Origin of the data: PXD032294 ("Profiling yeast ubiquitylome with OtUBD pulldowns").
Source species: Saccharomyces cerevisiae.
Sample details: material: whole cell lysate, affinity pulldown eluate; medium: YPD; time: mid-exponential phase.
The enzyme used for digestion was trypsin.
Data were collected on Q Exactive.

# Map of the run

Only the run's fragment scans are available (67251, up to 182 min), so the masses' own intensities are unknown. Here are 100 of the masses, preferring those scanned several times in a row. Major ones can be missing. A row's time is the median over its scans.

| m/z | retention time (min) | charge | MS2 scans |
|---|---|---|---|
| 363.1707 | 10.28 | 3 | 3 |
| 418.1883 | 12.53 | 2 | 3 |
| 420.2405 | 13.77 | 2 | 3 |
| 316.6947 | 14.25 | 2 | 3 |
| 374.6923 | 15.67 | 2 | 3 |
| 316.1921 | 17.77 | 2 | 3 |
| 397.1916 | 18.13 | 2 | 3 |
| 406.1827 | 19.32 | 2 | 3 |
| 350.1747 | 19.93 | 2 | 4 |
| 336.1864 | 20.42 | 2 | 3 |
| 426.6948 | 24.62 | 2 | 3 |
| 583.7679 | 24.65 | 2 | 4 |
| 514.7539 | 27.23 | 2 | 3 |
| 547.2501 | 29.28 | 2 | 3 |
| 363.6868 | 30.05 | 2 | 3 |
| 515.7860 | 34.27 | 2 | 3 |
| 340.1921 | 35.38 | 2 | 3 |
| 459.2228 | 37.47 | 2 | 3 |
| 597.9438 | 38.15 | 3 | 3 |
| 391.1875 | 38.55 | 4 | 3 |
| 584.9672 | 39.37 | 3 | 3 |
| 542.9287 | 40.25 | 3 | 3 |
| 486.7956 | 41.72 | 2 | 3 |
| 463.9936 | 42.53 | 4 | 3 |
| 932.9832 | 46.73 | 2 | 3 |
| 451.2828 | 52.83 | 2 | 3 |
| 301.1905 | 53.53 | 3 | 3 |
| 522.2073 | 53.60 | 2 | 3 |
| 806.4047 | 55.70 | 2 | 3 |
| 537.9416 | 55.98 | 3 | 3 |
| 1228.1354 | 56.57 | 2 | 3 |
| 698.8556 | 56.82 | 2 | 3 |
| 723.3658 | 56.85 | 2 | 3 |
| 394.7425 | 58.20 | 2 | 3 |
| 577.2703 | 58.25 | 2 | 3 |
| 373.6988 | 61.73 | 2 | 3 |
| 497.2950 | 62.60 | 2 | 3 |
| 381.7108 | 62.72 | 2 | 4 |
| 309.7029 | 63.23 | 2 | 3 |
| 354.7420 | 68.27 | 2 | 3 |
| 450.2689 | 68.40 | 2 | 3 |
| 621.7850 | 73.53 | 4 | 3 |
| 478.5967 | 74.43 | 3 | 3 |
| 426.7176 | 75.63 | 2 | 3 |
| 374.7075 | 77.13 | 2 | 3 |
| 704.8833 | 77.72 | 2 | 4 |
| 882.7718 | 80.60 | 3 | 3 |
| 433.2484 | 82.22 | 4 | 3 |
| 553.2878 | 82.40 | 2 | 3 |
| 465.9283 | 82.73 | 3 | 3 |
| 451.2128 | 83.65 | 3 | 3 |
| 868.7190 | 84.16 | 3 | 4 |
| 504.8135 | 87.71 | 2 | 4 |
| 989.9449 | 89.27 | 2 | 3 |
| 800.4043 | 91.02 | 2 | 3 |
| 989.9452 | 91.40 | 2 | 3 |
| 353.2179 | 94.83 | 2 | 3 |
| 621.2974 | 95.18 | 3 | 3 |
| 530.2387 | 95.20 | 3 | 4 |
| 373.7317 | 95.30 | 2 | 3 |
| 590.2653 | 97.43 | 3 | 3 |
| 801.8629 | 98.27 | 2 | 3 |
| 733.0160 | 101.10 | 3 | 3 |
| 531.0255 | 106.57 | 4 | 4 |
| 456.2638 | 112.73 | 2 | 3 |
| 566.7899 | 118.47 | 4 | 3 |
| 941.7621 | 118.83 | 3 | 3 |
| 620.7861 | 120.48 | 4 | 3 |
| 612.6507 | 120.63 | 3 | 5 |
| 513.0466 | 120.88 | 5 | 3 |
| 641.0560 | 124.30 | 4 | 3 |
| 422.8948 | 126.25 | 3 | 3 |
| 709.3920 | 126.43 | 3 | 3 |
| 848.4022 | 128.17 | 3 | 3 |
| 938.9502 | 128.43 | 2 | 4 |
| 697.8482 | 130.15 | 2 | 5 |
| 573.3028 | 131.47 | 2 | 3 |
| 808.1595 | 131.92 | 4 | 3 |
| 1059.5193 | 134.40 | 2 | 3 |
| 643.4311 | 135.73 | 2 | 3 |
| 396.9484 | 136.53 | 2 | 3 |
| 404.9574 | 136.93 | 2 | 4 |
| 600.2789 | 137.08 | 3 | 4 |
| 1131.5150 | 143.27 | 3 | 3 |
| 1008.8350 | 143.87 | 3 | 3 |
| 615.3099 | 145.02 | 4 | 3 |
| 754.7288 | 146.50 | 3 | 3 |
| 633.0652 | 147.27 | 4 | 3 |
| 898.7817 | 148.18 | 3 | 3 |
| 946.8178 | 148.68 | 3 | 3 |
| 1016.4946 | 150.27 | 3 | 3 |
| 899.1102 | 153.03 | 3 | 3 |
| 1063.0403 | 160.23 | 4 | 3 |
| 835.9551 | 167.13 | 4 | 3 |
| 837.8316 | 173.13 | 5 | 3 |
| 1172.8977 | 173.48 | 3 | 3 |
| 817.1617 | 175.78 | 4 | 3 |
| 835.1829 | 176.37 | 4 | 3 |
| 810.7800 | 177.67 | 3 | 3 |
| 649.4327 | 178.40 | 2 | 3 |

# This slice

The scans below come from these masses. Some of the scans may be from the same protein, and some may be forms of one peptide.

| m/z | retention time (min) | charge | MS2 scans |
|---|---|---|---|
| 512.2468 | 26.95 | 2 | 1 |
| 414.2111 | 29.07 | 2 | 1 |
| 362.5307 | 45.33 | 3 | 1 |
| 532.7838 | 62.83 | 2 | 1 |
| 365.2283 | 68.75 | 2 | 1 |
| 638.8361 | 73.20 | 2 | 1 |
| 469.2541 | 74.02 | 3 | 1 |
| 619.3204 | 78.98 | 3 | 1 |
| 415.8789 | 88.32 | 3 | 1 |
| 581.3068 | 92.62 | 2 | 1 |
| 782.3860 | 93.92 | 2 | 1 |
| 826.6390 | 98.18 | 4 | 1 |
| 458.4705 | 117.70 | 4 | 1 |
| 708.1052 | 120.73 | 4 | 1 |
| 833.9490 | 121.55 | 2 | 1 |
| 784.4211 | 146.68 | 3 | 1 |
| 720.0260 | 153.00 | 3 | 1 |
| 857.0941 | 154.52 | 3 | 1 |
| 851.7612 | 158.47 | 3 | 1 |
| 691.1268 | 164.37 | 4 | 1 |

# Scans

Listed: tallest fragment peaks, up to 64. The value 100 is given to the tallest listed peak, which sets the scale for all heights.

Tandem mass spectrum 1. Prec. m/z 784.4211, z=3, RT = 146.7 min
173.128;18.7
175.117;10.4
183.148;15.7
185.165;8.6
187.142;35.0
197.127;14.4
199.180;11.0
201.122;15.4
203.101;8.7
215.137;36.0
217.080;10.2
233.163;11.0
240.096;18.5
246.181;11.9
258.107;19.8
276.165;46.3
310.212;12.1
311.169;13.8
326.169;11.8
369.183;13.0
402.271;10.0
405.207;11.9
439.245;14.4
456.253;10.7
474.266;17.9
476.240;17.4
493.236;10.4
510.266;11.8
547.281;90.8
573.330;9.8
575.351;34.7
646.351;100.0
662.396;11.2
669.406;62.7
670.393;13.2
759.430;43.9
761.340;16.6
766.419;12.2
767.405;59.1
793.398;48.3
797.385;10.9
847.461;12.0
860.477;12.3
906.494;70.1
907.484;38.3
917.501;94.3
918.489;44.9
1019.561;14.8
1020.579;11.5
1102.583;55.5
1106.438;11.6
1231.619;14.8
Peak annotations:
ion	m/z
y1 +R	175.117
y2 +T	276.165
y3 +E	405.207
y4 +A	476.240
y5 +A	547.281
y6 +V	646.351
y7 +L	759.430
y8 +T	860.477
y9 +G	917.501
y11 +GQ	1102.583
y12 +E	1231.619
b7	793.398
b8 +I	906.494
b9 +L	1019.561
internal LT-CO	187.142
internal LT-H2O	197.127
internal LT	215.137
internal PEV	326.169
Best hit: [Gln->pyro-Glu]-QDLKPEVILTEGQGTLVAAETR
Match confidence: firm
Other candidates: none close

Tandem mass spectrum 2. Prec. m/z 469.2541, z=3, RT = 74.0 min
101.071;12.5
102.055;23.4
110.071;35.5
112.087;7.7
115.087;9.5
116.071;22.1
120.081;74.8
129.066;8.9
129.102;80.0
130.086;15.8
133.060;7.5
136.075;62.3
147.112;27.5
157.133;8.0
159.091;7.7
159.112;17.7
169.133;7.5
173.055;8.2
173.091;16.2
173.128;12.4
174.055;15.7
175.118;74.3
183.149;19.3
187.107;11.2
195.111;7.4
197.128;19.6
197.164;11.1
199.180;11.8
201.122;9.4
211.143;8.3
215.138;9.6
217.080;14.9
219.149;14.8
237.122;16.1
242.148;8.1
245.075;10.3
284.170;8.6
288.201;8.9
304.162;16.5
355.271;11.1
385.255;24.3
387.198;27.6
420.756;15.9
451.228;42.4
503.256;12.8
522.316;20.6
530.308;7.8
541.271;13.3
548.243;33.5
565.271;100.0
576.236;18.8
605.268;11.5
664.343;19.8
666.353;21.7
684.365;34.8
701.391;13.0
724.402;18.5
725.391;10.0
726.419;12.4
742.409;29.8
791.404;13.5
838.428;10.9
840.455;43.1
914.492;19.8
Peak annotations:
ion	m/z
y1 +R	175.118
y2 +E	304.162
y3 +F	451.228
y4 +N	565.271
y5 +V	664.343
b3 +KIL	355.271
b7	742.409
y4-NH3	548.243
b3-H2O++	169.133
b7-H2O	724.402
b7-NH3	725.391
Imm-Q	101.071
Imm-E	102.055
Imm-R-NH3	112.087
Imm-F	120.081
Best hit: KILQN[Deamidated]GSVNFER
Match confidence: good
Other candidates: none close

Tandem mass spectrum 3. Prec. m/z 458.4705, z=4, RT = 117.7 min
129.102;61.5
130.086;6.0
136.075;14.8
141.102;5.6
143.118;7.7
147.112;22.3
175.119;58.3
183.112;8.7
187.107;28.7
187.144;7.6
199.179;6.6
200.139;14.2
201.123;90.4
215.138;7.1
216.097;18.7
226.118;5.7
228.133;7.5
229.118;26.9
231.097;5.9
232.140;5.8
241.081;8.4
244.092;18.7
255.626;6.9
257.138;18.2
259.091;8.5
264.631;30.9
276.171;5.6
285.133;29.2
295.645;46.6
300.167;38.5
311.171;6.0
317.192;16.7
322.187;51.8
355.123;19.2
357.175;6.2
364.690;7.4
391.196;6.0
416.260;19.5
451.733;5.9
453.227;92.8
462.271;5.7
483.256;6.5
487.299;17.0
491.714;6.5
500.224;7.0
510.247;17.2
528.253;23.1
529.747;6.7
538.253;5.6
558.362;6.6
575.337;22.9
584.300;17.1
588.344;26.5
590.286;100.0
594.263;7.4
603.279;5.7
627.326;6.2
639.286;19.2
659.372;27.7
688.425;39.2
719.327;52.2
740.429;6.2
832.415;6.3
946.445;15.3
Peak annotations:
ion	m/z
y1 +R	175.119
y2 +F	322.187
y3 +M	453.227
y4 +H	590.286
y4++	295.645
y5 +E	719.327
y6 +L	832.415
y7 +N	946.445
y8++ +E	538.253
b2 +HF	285.133
b4 +KD	528.253
b4++	264.631
b5 +V	627.326
b8++ +EEN	500.224
y8-NH3++	529.747
y9-NH3++	594.263
b4-H2O	510.247
b4-H2O++	255.626
b8-NH3++	491.714
a2	257.138
internal NL-CO	200.139
internal VE-CO	201.123
internal EN-CO	216.097
internal NL	228.133
internal VE	229.118
internal EE-CO	231.097
internal EE-H2O	241.081
internal EN	244.092
internal EE	259.091
internal FK	276.171
internal ENL	357.175
internal FKD	391.196
Best hit: HFKDVEENLEHMFR
Match confidence: firm
Other candidates: none close

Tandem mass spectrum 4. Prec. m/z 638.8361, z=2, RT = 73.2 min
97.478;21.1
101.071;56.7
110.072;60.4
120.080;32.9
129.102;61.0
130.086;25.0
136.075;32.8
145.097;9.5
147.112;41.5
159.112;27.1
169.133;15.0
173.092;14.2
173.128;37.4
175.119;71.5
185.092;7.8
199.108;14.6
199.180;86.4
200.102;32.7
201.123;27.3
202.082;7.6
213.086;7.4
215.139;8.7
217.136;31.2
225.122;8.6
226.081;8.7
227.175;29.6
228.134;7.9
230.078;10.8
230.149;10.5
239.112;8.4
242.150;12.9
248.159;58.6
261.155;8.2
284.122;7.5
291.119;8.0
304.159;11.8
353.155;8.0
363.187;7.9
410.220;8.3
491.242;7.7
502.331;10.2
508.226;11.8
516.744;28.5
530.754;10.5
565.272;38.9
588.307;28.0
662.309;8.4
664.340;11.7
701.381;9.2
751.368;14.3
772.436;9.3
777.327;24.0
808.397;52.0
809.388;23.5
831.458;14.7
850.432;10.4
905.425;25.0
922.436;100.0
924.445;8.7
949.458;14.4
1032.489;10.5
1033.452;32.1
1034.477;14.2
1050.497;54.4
Relative to scan 2, the neutral mass is about 129.08 Da lighter. Recurring here: that scan's y1, y2, y4 and y5.
Peak annotations:
ion	m/z
y1 +R	175.119
y2 +E	304.159
y4 +NF	565.272
y5 +V	664.340
y6 +S	751.368
y7 +G	808.397
y8 +N	922.436
y9 +Q	1050.497
b2 +IL	227.175
y9-H2O	1032.489
y9-H2O++	516.744
a2	199.180
Imm-Q	101.071
Imm-F	120.080
Best hit: ILQNGSVNFER
Match confidence: firm
Other candidates: none close

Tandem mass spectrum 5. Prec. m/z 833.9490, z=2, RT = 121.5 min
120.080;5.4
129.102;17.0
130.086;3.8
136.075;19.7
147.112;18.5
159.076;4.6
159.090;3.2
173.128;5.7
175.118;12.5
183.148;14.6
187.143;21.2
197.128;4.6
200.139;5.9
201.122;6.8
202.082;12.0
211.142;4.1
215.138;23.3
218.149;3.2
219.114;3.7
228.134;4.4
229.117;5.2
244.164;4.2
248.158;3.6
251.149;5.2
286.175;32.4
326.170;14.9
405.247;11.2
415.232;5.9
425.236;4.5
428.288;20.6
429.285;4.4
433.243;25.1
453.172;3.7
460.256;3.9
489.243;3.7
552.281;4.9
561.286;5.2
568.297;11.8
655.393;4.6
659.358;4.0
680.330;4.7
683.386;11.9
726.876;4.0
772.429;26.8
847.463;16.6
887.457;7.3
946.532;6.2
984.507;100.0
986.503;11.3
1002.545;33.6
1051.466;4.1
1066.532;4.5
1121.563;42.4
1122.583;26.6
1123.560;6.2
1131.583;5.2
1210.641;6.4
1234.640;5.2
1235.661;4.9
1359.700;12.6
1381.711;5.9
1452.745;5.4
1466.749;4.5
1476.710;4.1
Peak annotations:
ion	m/z
y1 +R	175.118
y5	489.243
y8 +LGI	772.429
y9 +D	887.457
y10 +P	984.507
y11 +H	1121.563
y11++	561.286
y12 +I	1234.640
y13 +F	1381.711
y14 +A	1452.745
y14++	726.876
b2 +TI	215.138
b3 +A	286.175
b4 +F	433.243
b6 +IH	683.386
b12	1235.661
y11-H2O++	552.281
b2-H2O	197.128
b4-H2O	415.232
a2	187.143
a4	405.247
a6	655.393
internal DL-CO	201.122
internal GIG	228.134
internal DL	229.117
internal IH	251.149
internal PDL	326.170
Imm-F	120.080
Best hit: TIAFIHPDLGIGGAER
Match confidence: firm
Other candidates: none close

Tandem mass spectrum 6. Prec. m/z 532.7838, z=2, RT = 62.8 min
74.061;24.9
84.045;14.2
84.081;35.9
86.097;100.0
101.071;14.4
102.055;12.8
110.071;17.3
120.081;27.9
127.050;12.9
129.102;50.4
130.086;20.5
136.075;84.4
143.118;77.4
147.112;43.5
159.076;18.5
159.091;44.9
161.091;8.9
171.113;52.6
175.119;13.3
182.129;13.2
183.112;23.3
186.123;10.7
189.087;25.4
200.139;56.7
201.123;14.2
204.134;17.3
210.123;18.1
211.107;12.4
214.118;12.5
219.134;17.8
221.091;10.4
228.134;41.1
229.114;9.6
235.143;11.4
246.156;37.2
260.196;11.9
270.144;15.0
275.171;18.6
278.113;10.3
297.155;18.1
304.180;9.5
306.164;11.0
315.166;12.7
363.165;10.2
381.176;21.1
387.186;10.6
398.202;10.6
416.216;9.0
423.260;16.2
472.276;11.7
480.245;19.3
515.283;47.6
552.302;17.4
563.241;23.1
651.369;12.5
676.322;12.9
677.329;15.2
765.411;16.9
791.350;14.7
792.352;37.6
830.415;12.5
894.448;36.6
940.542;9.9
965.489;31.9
Peak annotations:
ion	m/z
y1 +K	147.112
y2 +L	260.196
y3 +Y	423.260
y4 +E	552.302
y5 +V	651.369
y6 +N	765.411
y7 +E	894.448
y8 +A	965.489
b2 +VA	171.113
y1-H2O	129.102
y1-NH3	130.086
a2	143.118
Imm-E-H2O	84.045
Imm-K-NH3	84.081
Imm-L/I	86.097
Imm-E	102.055
Imm-Y	136.075
Best hit: VAENVEYLK
Match confidence: firm
Other candidates: none close

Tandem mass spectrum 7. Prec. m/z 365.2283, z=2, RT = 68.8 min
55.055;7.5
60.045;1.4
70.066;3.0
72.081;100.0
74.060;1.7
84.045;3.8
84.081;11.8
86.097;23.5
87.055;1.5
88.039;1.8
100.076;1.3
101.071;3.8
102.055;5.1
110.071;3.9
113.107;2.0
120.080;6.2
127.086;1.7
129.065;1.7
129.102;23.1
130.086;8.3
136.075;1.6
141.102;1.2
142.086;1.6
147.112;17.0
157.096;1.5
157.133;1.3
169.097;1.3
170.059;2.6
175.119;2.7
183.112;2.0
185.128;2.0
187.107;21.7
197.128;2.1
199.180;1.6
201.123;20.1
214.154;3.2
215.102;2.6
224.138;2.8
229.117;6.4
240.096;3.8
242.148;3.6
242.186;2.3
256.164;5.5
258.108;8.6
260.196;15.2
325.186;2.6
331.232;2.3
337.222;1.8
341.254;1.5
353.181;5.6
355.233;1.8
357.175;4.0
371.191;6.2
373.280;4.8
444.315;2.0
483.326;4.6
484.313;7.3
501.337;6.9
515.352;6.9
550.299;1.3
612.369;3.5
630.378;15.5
Peak annotations:
ion	m/z
y1 +K	147.112
y2 +I	260.196
y3 +A	331.232
y4 +L	444.315
y5 +A	515.352
b2 +DV	215.102
y1-H2O	129.102
y1-NH3	130.086
y2-H2O	242.186
a1	88.039
a2	187.107
internal AL-CO	157.133
internal AL	185.128
internal ALA	256.164
internal VALA	355.233
Imm-V	72.081
Imm-K-NH3	84.081
Imm-L/I	86.097
Best hit: DVALAIK
Match confidence: good
Other candidates: VDALAIK - speculative

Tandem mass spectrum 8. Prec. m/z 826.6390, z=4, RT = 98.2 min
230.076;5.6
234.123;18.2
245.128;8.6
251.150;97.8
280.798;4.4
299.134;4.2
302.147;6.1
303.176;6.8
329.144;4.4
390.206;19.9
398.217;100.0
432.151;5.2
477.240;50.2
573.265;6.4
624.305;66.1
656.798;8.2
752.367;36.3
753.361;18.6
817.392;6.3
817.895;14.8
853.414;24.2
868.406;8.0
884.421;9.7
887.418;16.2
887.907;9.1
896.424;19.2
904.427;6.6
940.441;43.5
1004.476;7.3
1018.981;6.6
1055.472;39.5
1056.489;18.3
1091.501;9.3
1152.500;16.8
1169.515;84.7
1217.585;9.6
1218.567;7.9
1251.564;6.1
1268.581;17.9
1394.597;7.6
Peak annotations:
ion	m/z
y2 +QR	303.176
y3 +S	390.206
y4 +S	477.240
y5 +F	624.305
y6 +Q	752.367
y7 +T	853.414
y8 +S	940.441
y9 +D	1055.472
y10 +N	1169.515
y11 +V	1268.581
b2 +LH	251.150
b3 +F	398.217
b8	884.421
b14++	753.361
b15++ +Q	817.392
b17++ +TG	896.424
y10-NH3	1152.500
y11-NH3	1251.564
b17-H2O++	887.418
b17-NH3++	887.907
internal ND	230.076
internal FP	245.128
internal GPF	302.147
internal VND	329.144
internal PFVND	573.265
Best hit: LHFPSSSQPHVSNSQTGPFVNDSTQFSSQR
Match confidence: firm
Other candidates: none close

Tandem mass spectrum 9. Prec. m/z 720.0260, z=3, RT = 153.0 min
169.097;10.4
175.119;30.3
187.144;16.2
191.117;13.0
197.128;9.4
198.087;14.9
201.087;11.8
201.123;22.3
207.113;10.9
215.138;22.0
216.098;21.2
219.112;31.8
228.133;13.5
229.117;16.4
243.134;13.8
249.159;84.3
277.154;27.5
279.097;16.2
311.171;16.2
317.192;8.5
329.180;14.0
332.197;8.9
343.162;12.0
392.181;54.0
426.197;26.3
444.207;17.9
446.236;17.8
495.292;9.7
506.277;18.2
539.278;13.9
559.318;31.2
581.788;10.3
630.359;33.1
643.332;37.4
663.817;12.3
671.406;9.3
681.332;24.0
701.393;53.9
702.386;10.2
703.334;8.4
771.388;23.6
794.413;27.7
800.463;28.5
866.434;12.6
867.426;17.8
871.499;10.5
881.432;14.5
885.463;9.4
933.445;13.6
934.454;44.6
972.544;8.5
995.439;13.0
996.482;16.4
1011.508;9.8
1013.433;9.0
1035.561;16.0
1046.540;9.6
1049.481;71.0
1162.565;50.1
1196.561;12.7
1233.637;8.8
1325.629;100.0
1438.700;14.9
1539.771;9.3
Peak annotations:
ion	m/z
y1 +R	175.119
y4 +LSM	506.277
y5 +H	643.332
y6 +Q	771.388
y7 +Y	934.454
y8 +D	1049.481
y9 +I	1162.565
y9++	581.788
y10 +Y	1325.629
y11 +I	1438.700
y12 +T	1539.771
b2 +IY	277.154
b3 +D	392.181
b6-NH3	703.334
a2	249.159
internal TI-CO	187.144
internal TI-H2O	197.128
internal NT-H2O	198.087
internal LS	201.123
internal TI	215.138
internal NT	216.098
internal LN	228.133
internal DL	229.117
internal YD	279.097
internal LNT-H2O	311.171
internal LNT	329.180
internal DLN	343.162
internal DLNT	444.207
Best hit: IYDLNTIYIDYQHLSMR
Match confidence: firm
Other candidates: none close

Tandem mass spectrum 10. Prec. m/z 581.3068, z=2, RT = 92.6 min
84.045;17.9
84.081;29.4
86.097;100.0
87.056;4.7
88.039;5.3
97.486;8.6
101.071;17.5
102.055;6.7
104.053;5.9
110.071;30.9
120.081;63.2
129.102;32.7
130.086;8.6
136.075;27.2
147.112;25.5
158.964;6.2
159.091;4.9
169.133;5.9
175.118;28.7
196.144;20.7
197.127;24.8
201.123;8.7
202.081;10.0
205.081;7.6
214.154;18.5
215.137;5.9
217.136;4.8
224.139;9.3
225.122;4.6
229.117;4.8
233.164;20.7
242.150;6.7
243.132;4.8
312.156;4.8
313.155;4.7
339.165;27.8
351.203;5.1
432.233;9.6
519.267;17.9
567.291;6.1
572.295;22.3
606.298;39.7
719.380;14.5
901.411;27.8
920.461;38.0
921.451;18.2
Peak annotations:
ion	m/z
y1 +R	175.118
y3 +WA	432.233
y4 +S	519.267
y5 +S	606.298
y6 +L	719.380
y8 +SN	920.461
b2 +QL	242.150
b2-H2O	224.139
b2-NH3	225.122
b3-NH3	312.156
a1	101.071
a2	214.154
parent-H2O++	572.295
internal LS	201.123
internal SN	202.081
Imm-Q-NH3	84.045
Imm-L/I	86.097
Imm-N	87.056
Imm-W	159.091
Best hit: QLSNLSSWAR
Match confidence: firm
Other candidates: none close

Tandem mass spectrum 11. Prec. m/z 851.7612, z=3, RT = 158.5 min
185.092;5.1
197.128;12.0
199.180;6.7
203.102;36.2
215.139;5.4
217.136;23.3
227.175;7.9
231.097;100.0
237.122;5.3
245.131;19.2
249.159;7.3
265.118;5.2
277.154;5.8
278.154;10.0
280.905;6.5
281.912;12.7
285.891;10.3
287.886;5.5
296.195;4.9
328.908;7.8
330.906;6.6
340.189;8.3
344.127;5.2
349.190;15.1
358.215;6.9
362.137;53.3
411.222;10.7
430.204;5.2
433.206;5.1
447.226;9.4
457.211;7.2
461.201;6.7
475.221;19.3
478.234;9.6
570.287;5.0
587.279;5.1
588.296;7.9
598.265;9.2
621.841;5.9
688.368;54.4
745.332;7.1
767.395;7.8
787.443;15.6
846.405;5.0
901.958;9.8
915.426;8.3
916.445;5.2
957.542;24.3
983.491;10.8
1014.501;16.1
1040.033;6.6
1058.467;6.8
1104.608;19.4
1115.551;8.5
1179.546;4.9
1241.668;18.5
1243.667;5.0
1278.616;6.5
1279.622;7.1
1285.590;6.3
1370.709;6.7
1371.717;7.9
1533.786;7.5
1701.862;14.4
Peak annotations:
ion	m/z
y2 +MK	278.154
y3 +A	349.190
y4 +E	478.234
y6 +PL	688.368
y7 +V	787.443
y9 +GI	957.542
y10 +F	1104.608
y11 +H	1241.668
y12 +E	1370.709
y13 +Y	1533.786
y13++	767.395
y15 +PA	1701.862
y16++ +T	901.958
y17++ +Y	983.491
y18++ +L	1040.033
b2 +TE	231.097
b3 +M	362.137
b4 +L	475.221
y4-NH3	461.201
b3-H2O	344.127
b4-H2O	457.211
a2	203.102
a4	447.226
internal VP	197.128
internal LL-CO	199.180
internal ML-CO	217.136
internal LL	227.175
internal YT-CO	237.122
internal ML	245.131
internal LY-CO	249.159
internal YT	265.118
internal LY	277.154
internal PLE	340.189
internal MLL	358.215
internal PLEA	411.222
internal YTPA	433.206
internal PAYEH	598.265
internal PAYEHF	745.332
y12 iso1	1371.717
Best hit: TEMLLYTPAYEHFGIVPLEAMK
Match confidence: firm
Other candidates: none close

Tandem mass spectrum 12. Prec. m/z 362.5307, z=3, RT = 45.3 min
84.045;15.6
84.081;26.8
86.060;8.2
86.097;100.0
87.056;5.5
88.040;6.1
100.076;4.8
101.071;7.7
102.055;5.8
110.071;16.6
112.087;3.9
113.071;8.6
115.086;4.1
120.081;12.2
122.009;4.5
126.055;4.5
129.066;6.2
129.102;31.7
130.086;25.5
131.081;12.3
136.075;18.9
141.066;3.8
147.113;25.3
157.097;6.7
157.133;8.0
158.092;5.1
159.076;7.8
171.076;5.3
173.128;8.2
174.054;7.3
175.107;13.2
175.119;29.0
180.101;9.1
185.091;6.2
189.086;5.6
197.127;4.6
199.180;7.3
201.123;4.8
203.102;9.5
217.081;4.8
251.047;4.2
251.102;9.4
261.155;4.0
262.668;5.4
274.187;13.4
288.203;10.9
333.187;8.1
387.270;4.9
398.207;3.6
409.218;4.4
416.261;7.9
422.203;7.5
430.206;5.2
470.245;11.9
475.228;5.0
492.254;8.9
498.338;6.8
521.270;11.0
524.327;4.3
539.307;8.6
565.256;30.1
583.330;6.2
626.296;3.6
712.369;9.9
Peak annotations:
ion	m/z
y1 +R	175.119
y3 +GT	333.187
y4 +H	470.245
y5 +I	583.330
y6 +E	712.369
y7++ +M[Oxidation]	430.206
y1-NH3	158.092
y7-CH4SO++	398.207
a2	199.180
internal IHGT	409.218
Imm-E-H2O	84.045
Imm-L/I	86.097
Imm-E	102.055
Imm-H	110.071
Imm-R-NH3	112.087
Best hit: ILM[Oxidation]EIHGTR
Match confidence: firm
Other candidates: none close

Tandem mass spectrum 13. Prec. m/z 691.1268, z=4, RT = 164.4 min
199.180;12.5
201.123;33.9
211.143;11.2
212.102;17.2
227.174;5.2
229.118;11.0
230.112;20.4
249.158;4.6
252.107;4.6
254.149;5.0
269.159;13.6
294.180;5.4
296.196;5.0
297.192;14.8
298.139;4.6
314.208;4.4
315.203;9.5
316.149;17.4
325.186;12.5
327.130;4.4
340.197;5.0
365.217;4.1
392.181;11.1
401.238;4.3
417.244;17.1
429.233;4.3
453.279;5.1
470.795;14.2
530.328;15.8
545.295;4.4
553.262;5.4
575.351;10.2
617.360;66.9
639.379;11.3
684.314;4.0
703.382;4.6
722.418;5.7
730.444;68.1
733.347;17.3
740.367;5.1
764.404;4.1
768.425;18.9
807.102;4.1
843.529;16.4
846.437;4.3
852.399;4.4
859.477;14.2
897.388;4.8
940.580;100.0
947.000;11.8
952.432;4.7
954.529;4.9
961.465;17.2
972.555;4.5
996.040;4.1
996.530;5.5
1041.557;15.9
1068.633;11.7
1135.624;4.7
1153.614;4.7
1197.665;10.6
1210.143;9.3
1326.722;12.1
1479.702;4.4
Peak annotations:
ion	m/z
y3 +IER	417.244
y4 +L	530.328
y5 +S	617.360
y6 +L	730.444
y7 +L	843.529
y8 +P	940.580
y8++	470.795
y9 +Q	1068.633
y10 +E	1197.665
y11 +E	1326.722
y16++	996.040
y19++ +SDI	1153.614
y20++ +L	1210.143
y20+++	807.102
b3 +AAS	230.112
b3-H2O	212.102
b4-H2O	325.186
internal IL-CO	199.180
internal SI	201.123
internal PL	211.143
internal IL	227.174
internal DI	229.118
internal HN	252.107
internal SIL-H2O	296.196
internal LSD-H2O	298.139
internal SIL	314.208
internal LSD	316.149
internal SILS	401.238
internal ILSD	429.233
Best hit: AASILSDIVHNWKEEQPLLSLIER
Match confidence: firm
Other candidates: none close

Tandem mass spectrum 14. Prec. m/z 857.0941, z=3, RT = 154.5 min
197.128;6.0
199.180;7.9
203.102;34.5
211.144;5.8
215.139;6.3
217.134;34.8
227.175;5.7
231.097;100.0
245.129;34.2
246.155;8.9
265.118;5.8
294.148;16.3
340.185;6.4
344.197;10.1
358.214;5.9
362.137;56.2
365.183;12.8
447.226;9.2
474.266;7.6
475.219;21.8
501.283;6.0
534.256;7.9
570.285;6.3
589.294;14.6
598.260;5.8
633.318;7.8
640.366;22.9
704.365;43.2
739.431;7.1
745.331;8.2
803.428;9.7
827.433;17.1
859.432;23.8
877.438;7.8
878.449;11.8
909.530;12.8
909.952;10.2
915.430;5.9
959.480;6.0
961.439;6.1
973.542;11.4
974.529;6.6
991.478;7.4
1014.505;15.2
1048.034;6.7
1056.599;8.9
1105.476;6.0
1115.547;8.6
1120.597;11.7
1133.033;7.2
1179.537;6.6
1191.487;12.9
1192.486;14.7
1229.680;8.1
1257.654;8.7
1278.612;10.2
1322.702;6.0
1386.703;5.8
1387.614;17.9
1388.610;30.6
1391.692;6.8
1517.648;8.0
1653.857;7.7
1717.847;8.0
Relative to scan 11, the neutral mass is about 16.00 Da heavier. The peaks in common include that scan's b2, b3 and b4. Shifted by that mass: that scan's y2 to 294.148, y3 to 365.183, y6 to 704.365, y7 to 803.428, y9 to 973.542.
Peak annotations:
ion	m/z
y2 +M[Oxidation]K	294.148
y3 +A	365.183
y6 +PLE	704.365
y7 +V	803.428
y9 +GI	973.542
y10 +F	1120.597
y11 +H	1257.654
y12 +E	1386.703
y15 +PAY	1717.847
y15++	859.432
y16++ +T	909.952
y17++ +Y	991.478
y18++ +L	1048.034
b2 +TE	231.097
b3 +M	362.137
b4 +L	475.219
y5-H2O	589.294
y6-CH4SO	640.366
y7-CH4SO	739.431
y9-CH4SO	909.530
y10-CH4SO	1056.599
y12-CH4SO	1322.702
y15-CH4SO	1653.857
y15-CH4SO++	827.433
y17-CH4SO++	959.480
b5-H2O	570.285
a2	203.102
a4	447.226
internal VP	197.128
internal LL-CO	199.180
internal PL	211.144
internal ML-CO	217.134
internal LL	227.175
internal ML	245.129
internal YT	265.118
internal PLE	340.185
internal MLL	358.214
internal PAYEH	598.260
internal PAYEHF	745.331
Best hit: TEMLLYTPAYEHFGIVPLEAM[Oxidation]K
Match confidence: firm
Other candidates: none close

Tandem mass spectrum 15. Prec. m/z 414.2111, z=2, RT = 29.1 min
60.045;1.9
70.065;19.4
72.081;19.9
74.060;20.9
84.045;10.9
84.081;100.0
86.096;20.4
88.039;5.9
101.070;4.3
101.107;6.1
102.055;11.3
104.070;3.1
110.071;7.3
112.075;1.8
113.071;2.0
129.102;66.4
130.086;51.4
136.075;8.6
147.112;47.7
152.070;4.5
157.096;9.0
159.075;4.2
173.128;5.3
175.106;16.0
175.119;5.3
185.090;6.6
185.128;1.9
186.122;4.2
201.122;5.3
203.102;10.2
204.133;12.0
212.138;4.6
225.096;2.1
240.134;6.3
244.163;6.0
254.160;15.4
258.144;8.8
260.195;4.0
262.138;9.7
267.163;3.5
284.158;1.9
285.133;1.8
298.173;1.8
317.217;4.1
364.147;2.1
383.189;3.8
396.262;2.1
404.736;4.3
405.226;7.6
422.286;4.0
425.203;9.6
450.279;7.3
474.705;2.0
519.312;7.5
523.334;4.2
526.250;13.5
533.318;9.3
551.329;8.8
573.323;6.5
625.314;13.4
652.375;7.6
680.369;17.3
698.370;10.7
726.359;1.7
Peak annotations:
ion	m/z
y1 +K	147.112
y2 +D	262.138
y3 +Y	425.203
y4 +T	526.250
y5 +V	625.314
y6 +T	726.359
b2 +TT	203.102
y1-H2O	129.102
y1-NH3	130.086
b2-H2O	185.090
b3-H2O	284.158
a1	74.060
a2	175.106
Imm-V	72.081
Imm-K-NH3	84.081
Imm-D	88.039
Imm-K	101.107
Imm-Y	136.075
Best hit: TTVTYDK
Match confidence: firm
Other candidates: none close

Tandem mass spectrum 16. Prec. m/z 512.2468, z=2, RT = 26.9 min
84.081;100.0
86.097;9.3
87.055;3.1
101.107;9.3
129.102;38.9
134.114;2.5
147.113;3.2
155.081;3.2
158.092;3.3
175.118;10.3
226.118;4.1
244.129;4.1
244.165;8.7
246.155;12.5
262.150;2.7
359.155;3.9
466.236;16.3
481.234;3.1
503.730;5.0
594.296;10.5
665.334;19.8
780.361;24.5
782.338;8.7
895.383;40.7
Peak annotations:
ion	m/z
y1 +R	175.118
y2 +S	262.150
y4 +GF	466.236
y5 +Q	594.296
y6 +A	665.334
y7 +D	780.361
y8 +D	895.383
b2 +KD	244.129
b3 +D	359.155
y1-NH3	158.092
b2-H2O	226.118
a1	101.107
parent-NH3++	503.730
Imm-K-NH3	84.081
Best hit: KDDAQGFSR
Match confidence: firm
Other candidates: none close

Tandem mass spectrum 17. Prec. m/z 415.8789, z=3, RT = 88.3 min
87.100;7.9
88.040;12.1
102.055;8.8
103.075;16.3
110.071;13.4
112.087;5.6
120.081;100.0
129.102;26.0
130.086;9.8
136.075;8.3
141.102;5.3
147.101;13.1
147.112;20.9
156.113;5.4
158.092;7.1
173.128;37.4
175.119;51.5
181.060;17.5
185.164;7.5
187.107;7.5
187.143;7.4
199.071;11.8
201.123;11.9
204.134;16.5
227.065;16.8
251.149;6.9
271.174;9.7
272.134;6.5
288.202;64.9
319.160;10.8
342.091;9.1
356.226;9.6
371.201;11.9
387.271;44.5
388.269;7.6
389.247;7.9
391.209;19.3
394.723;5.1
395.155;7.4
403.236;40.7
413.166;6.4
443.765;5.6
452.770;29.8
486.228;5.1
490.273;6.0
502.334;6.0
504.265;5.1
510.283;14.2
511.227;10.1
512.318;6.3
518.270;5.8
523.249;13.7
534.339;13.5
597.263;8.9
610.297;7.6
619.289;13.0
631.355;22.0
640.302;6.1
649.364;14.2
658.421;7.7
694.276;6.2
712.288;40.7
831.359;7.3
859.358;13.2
Peak annotations:
ion	m/z
y1 +K	147.112
y2 +G	204.134
y3 +D	319.160
y5 +GF	523.249
b4	511.227
b5 +V	610.297
y1-H2O	129.102
y1-NH3	130.086
y2-NH3	187.107
Imm-D	88.040
Imm-E	102.055
Imm-H	110.071
Imm-F	120.081
Best hit: MIHEVLGFDGK
Match confidence: good
Other candidates: none close

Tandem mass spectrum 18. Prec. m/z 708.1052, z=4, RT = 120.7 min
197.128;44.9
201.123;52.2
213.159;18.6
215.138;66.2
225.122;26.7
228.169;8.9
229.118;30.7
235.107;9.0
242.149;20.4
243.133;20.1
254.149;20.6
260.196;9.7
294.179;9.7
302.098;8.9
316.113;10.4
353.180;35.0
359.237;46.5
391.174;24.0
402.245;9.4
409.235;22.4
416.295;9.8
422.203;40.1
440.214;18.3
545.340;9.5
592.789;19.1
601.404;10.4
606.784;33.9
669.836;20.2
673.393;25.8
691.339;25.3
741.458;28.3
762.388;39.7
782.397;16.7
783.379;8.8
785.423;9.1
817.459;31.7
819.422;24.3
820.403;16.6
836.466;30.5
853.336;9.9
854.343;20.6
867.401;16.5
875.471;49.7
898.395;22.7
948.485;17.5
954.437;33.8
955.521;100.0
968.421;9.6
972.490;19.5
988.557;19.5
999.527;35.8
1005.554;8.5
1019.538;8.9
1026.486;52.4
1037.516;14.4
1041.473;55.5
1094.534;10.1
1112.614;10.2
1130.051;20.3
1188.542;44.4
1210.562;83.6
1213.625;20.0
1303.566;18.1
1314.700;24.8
Peak annotations:
ion	m/z
y3 +IKR	416.295
y4 +E	545.340
y5 +Q	673.393
y6 +Y	836.466
y7 +Y	999.527
y8 +I	1112.614
y10 +TT	1314.700
y15++	972.490
y17++ +DE	1094.534
y18++ +A	1130.051
y20+++ +SL	820.403
b2 +EL	243.133
y6-NH3	819.422
b2-H2O	225.122
b3-H2O	353.180
b4-H2O	440.214
a2	215.138
internal ADE	316.113
Best hit: ELQSLADEYELSHTTIYYQEIKR
Match confidence: firm
Other candidates: none close
Further peaks fit a co-eluting peptide: LDFSDESSEIFK [z=2] - b2 229.118, y2 294.179, y8 954.437, y9 1041.473, y10 1188.542, y11 1303.566

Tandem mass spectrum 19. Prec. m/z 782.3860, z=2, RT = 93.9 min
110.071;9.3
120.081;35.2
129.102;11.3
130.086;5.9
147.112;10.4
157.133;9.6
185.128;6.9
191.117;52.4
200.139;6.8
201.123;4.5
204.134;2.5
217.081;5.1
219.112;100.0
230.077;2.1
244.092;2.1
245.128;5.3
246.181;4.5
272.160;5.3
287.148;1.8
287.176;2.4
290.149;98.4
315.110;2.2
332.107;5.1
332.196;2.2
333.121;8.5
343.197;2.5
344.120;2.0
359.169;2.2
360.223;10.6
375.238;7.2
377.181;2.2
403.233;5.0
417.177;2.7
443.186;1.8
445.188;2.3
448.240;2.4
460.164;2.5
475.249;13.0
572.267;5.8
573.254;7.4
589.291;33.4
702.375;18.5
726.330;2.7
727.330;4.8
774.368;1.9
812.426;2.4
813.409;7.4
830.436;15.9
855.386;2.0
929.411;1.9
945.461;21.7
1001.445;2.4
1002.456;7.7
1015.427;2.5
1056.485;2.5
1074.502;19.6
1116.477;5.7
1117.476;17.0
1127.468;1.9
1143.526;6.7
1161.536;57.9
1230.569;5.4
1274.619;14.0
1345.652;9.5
Peak annotations:
ion	m/z
y1 +K	147.112
y2 +V	246.181
y3 +N	360.223
y4 +D	475.249
y5 +N	589.291
y6 +I	702.375
y7 +Q	830.436
y8 +D	945.461
y9 +E	1074.502
y10 +S	1161.536
y11 +L	1274.619
y12 +A	1345.652
b2 +AF	219.112
b3 +A	290.149
b4 +L	403.233
y1-H2O	129.102
y1-NH3	130.086
y3-NH3	343.197
y5-NH3	572.267
y7-H2O	812.426
y7-NH3	813.409
y9-H2O	1056.485
y10-H2O	1143.526
a2	191.117
a4	375.238
internal AL-CO	157.133
internal AL	185.128
internal LS	201.123
internal SE	217.081
internal ND	230.077
internal DQ	244.092
internal ALS	272.160
internal SED	332.107
internal FAL	332.196
internal NDN	344.120
internal NDNV	443.186
internal LSED	445.188
internal SEDQ	460.164
Imm-F	120.081
Best hit: AFALSEDQINDNVK
Match confidence: firm
Other candidates: none close

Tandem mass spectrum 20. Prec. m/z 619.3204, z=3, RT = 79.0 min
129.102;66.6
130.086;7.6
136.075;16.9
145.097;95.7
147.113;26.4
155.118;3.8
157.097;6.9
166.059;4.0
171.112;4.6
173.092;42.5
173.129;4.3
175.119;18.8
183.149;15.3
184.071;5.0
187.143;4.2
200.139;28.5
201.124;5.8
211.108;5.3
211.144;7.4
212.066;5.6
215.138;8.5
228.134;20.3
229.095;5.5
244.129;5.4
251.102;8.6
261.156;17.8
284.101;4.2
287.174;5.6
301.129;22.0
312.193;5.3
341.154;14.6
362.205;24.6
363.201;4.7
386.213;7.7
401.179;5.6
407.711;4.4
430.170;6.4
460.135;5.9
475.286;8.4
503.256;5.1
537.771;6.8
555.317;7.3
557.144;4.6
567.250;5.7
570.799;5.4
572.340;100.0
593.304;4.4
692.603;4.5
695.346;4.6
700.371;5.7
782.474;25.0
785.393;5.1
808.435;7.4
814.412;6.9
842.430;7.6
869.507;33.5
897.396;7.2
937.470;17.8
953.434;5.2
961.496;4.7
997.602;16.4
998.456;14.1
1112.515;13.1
Peak annotations:
ion	m/z
y1 +K	147.113
y2 +N	261.156
y3 +T	362.205
y4 +I	475.286
y5 +P	572.340
y7 +PI	782.474
y8 +S	869.507
y9 +K	997.602
y15++	842.430
b2 +TA	173.092
b4 +NN	401.179
y1-H2O	129.102
y1-NH3	130.086
y2-NH3	244.129
y5-NH3	555.317
a2	145.097
internal PI-CO	183.149
internal IT-CO	187.143
internal PI	211.144
internal IT	215.138
internal NN	229.095
internal PIT	312.193
Best hit: TANNDDDIKSPIPITNK
Match confidence: firm
Other candidates: none close

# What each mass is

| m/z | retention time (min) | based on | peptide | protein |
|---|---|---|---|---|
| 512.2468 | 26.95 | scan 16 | KDDAQGFSR | MCM6 |
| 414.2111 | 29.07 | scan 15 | TTVTYDK | MCM6 |
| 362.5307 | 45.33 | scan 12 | ILM[Oxidation]EIHGTR | MCM6 |
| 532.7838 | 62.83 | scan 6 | VAENVEYLK | ALG2 |
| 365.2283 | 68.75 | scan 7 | DVALAIK | ALG2 |
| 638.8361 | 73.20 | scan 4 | ILQNGSVNFER | ALG2 |
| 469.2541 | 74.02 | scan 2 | KILQN[Deamidated]GSVNFER | ALG2 |
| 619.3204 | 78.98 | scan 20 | TANNDDDIKSPIPITNK | BLM10 |
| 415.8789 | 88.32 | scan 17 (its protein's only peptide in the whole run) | MIHEVLGFDGK | RGD1 (rests on one peptide) |
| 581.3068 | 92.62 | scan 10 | QLSNLSSWAR | BLM10 |
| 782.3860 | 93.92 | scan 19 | AFALSEDQINDNVK | ALG2 |
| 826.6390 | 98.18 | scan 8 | LHFPSSSQPHVSNSQTGPFVNDSTQFSSQR | MCM6 |
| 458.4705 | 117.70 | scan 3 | HFKDVEENLEHMFR | REI1 |
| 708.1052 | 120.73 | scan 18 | ELQSLADEYELSHTTIYYQEIKR | ALG2 |
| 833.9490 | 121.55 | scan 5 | TIAFIHPDLGIGGAER | ALG2 |
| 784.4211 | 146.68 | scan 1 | [Gln->pyro-Glu]-QDLKPEVILTEGQGTLVAAETR | REI1 |
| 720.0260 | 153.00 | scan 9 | IYDLNTIYIDYQHLSMR | MCM6 |
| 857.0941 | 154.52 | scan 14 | TEMLLYTPAYEHFGIVPLEAM[Oxidation]K | ALG2 |
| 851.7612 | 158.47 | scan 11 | TEMLLYTPAYEHFGIVPLEAMK | ALG2 |
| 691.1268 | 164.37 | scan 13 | AASILSDIVHNWKEEQPLLSLIER | BLM10 |

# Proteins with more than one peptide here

- Scans 1 and 3: 2 peptides of Cytoplasmic 60S subunit biogenesis factor REI1 (REI1, P38344). These scans cover residues 172-185 and 324-345 of its 393 residues.
- Scans 2, 4, 5, 6, 7, 11, 14, 18 and 19: 8 peptides of Alpha-1,3/1,6-mannosyltransferase ALG2 (ALG2, P43636). These scans cover residues 8-23, 231-251, 262-293, 325-346 and 396-407 of its 503 residues.
- Scans 8, 9, 12, 15 and 16: 5 peptides of DNA replication licensing factor MCM6 (MCM6, P53091). These scans cover residues 43-72, 145-161, 782-790, 902-908 and 973-981 of its 1017 residues.
- Scans 10, 13 and 20: 3 peptides of Proteasome activator BLM10 (BLM10, P43583). These scans cover residues 2-18, 2010-2033 and 2085-2094 of its 2143 residues.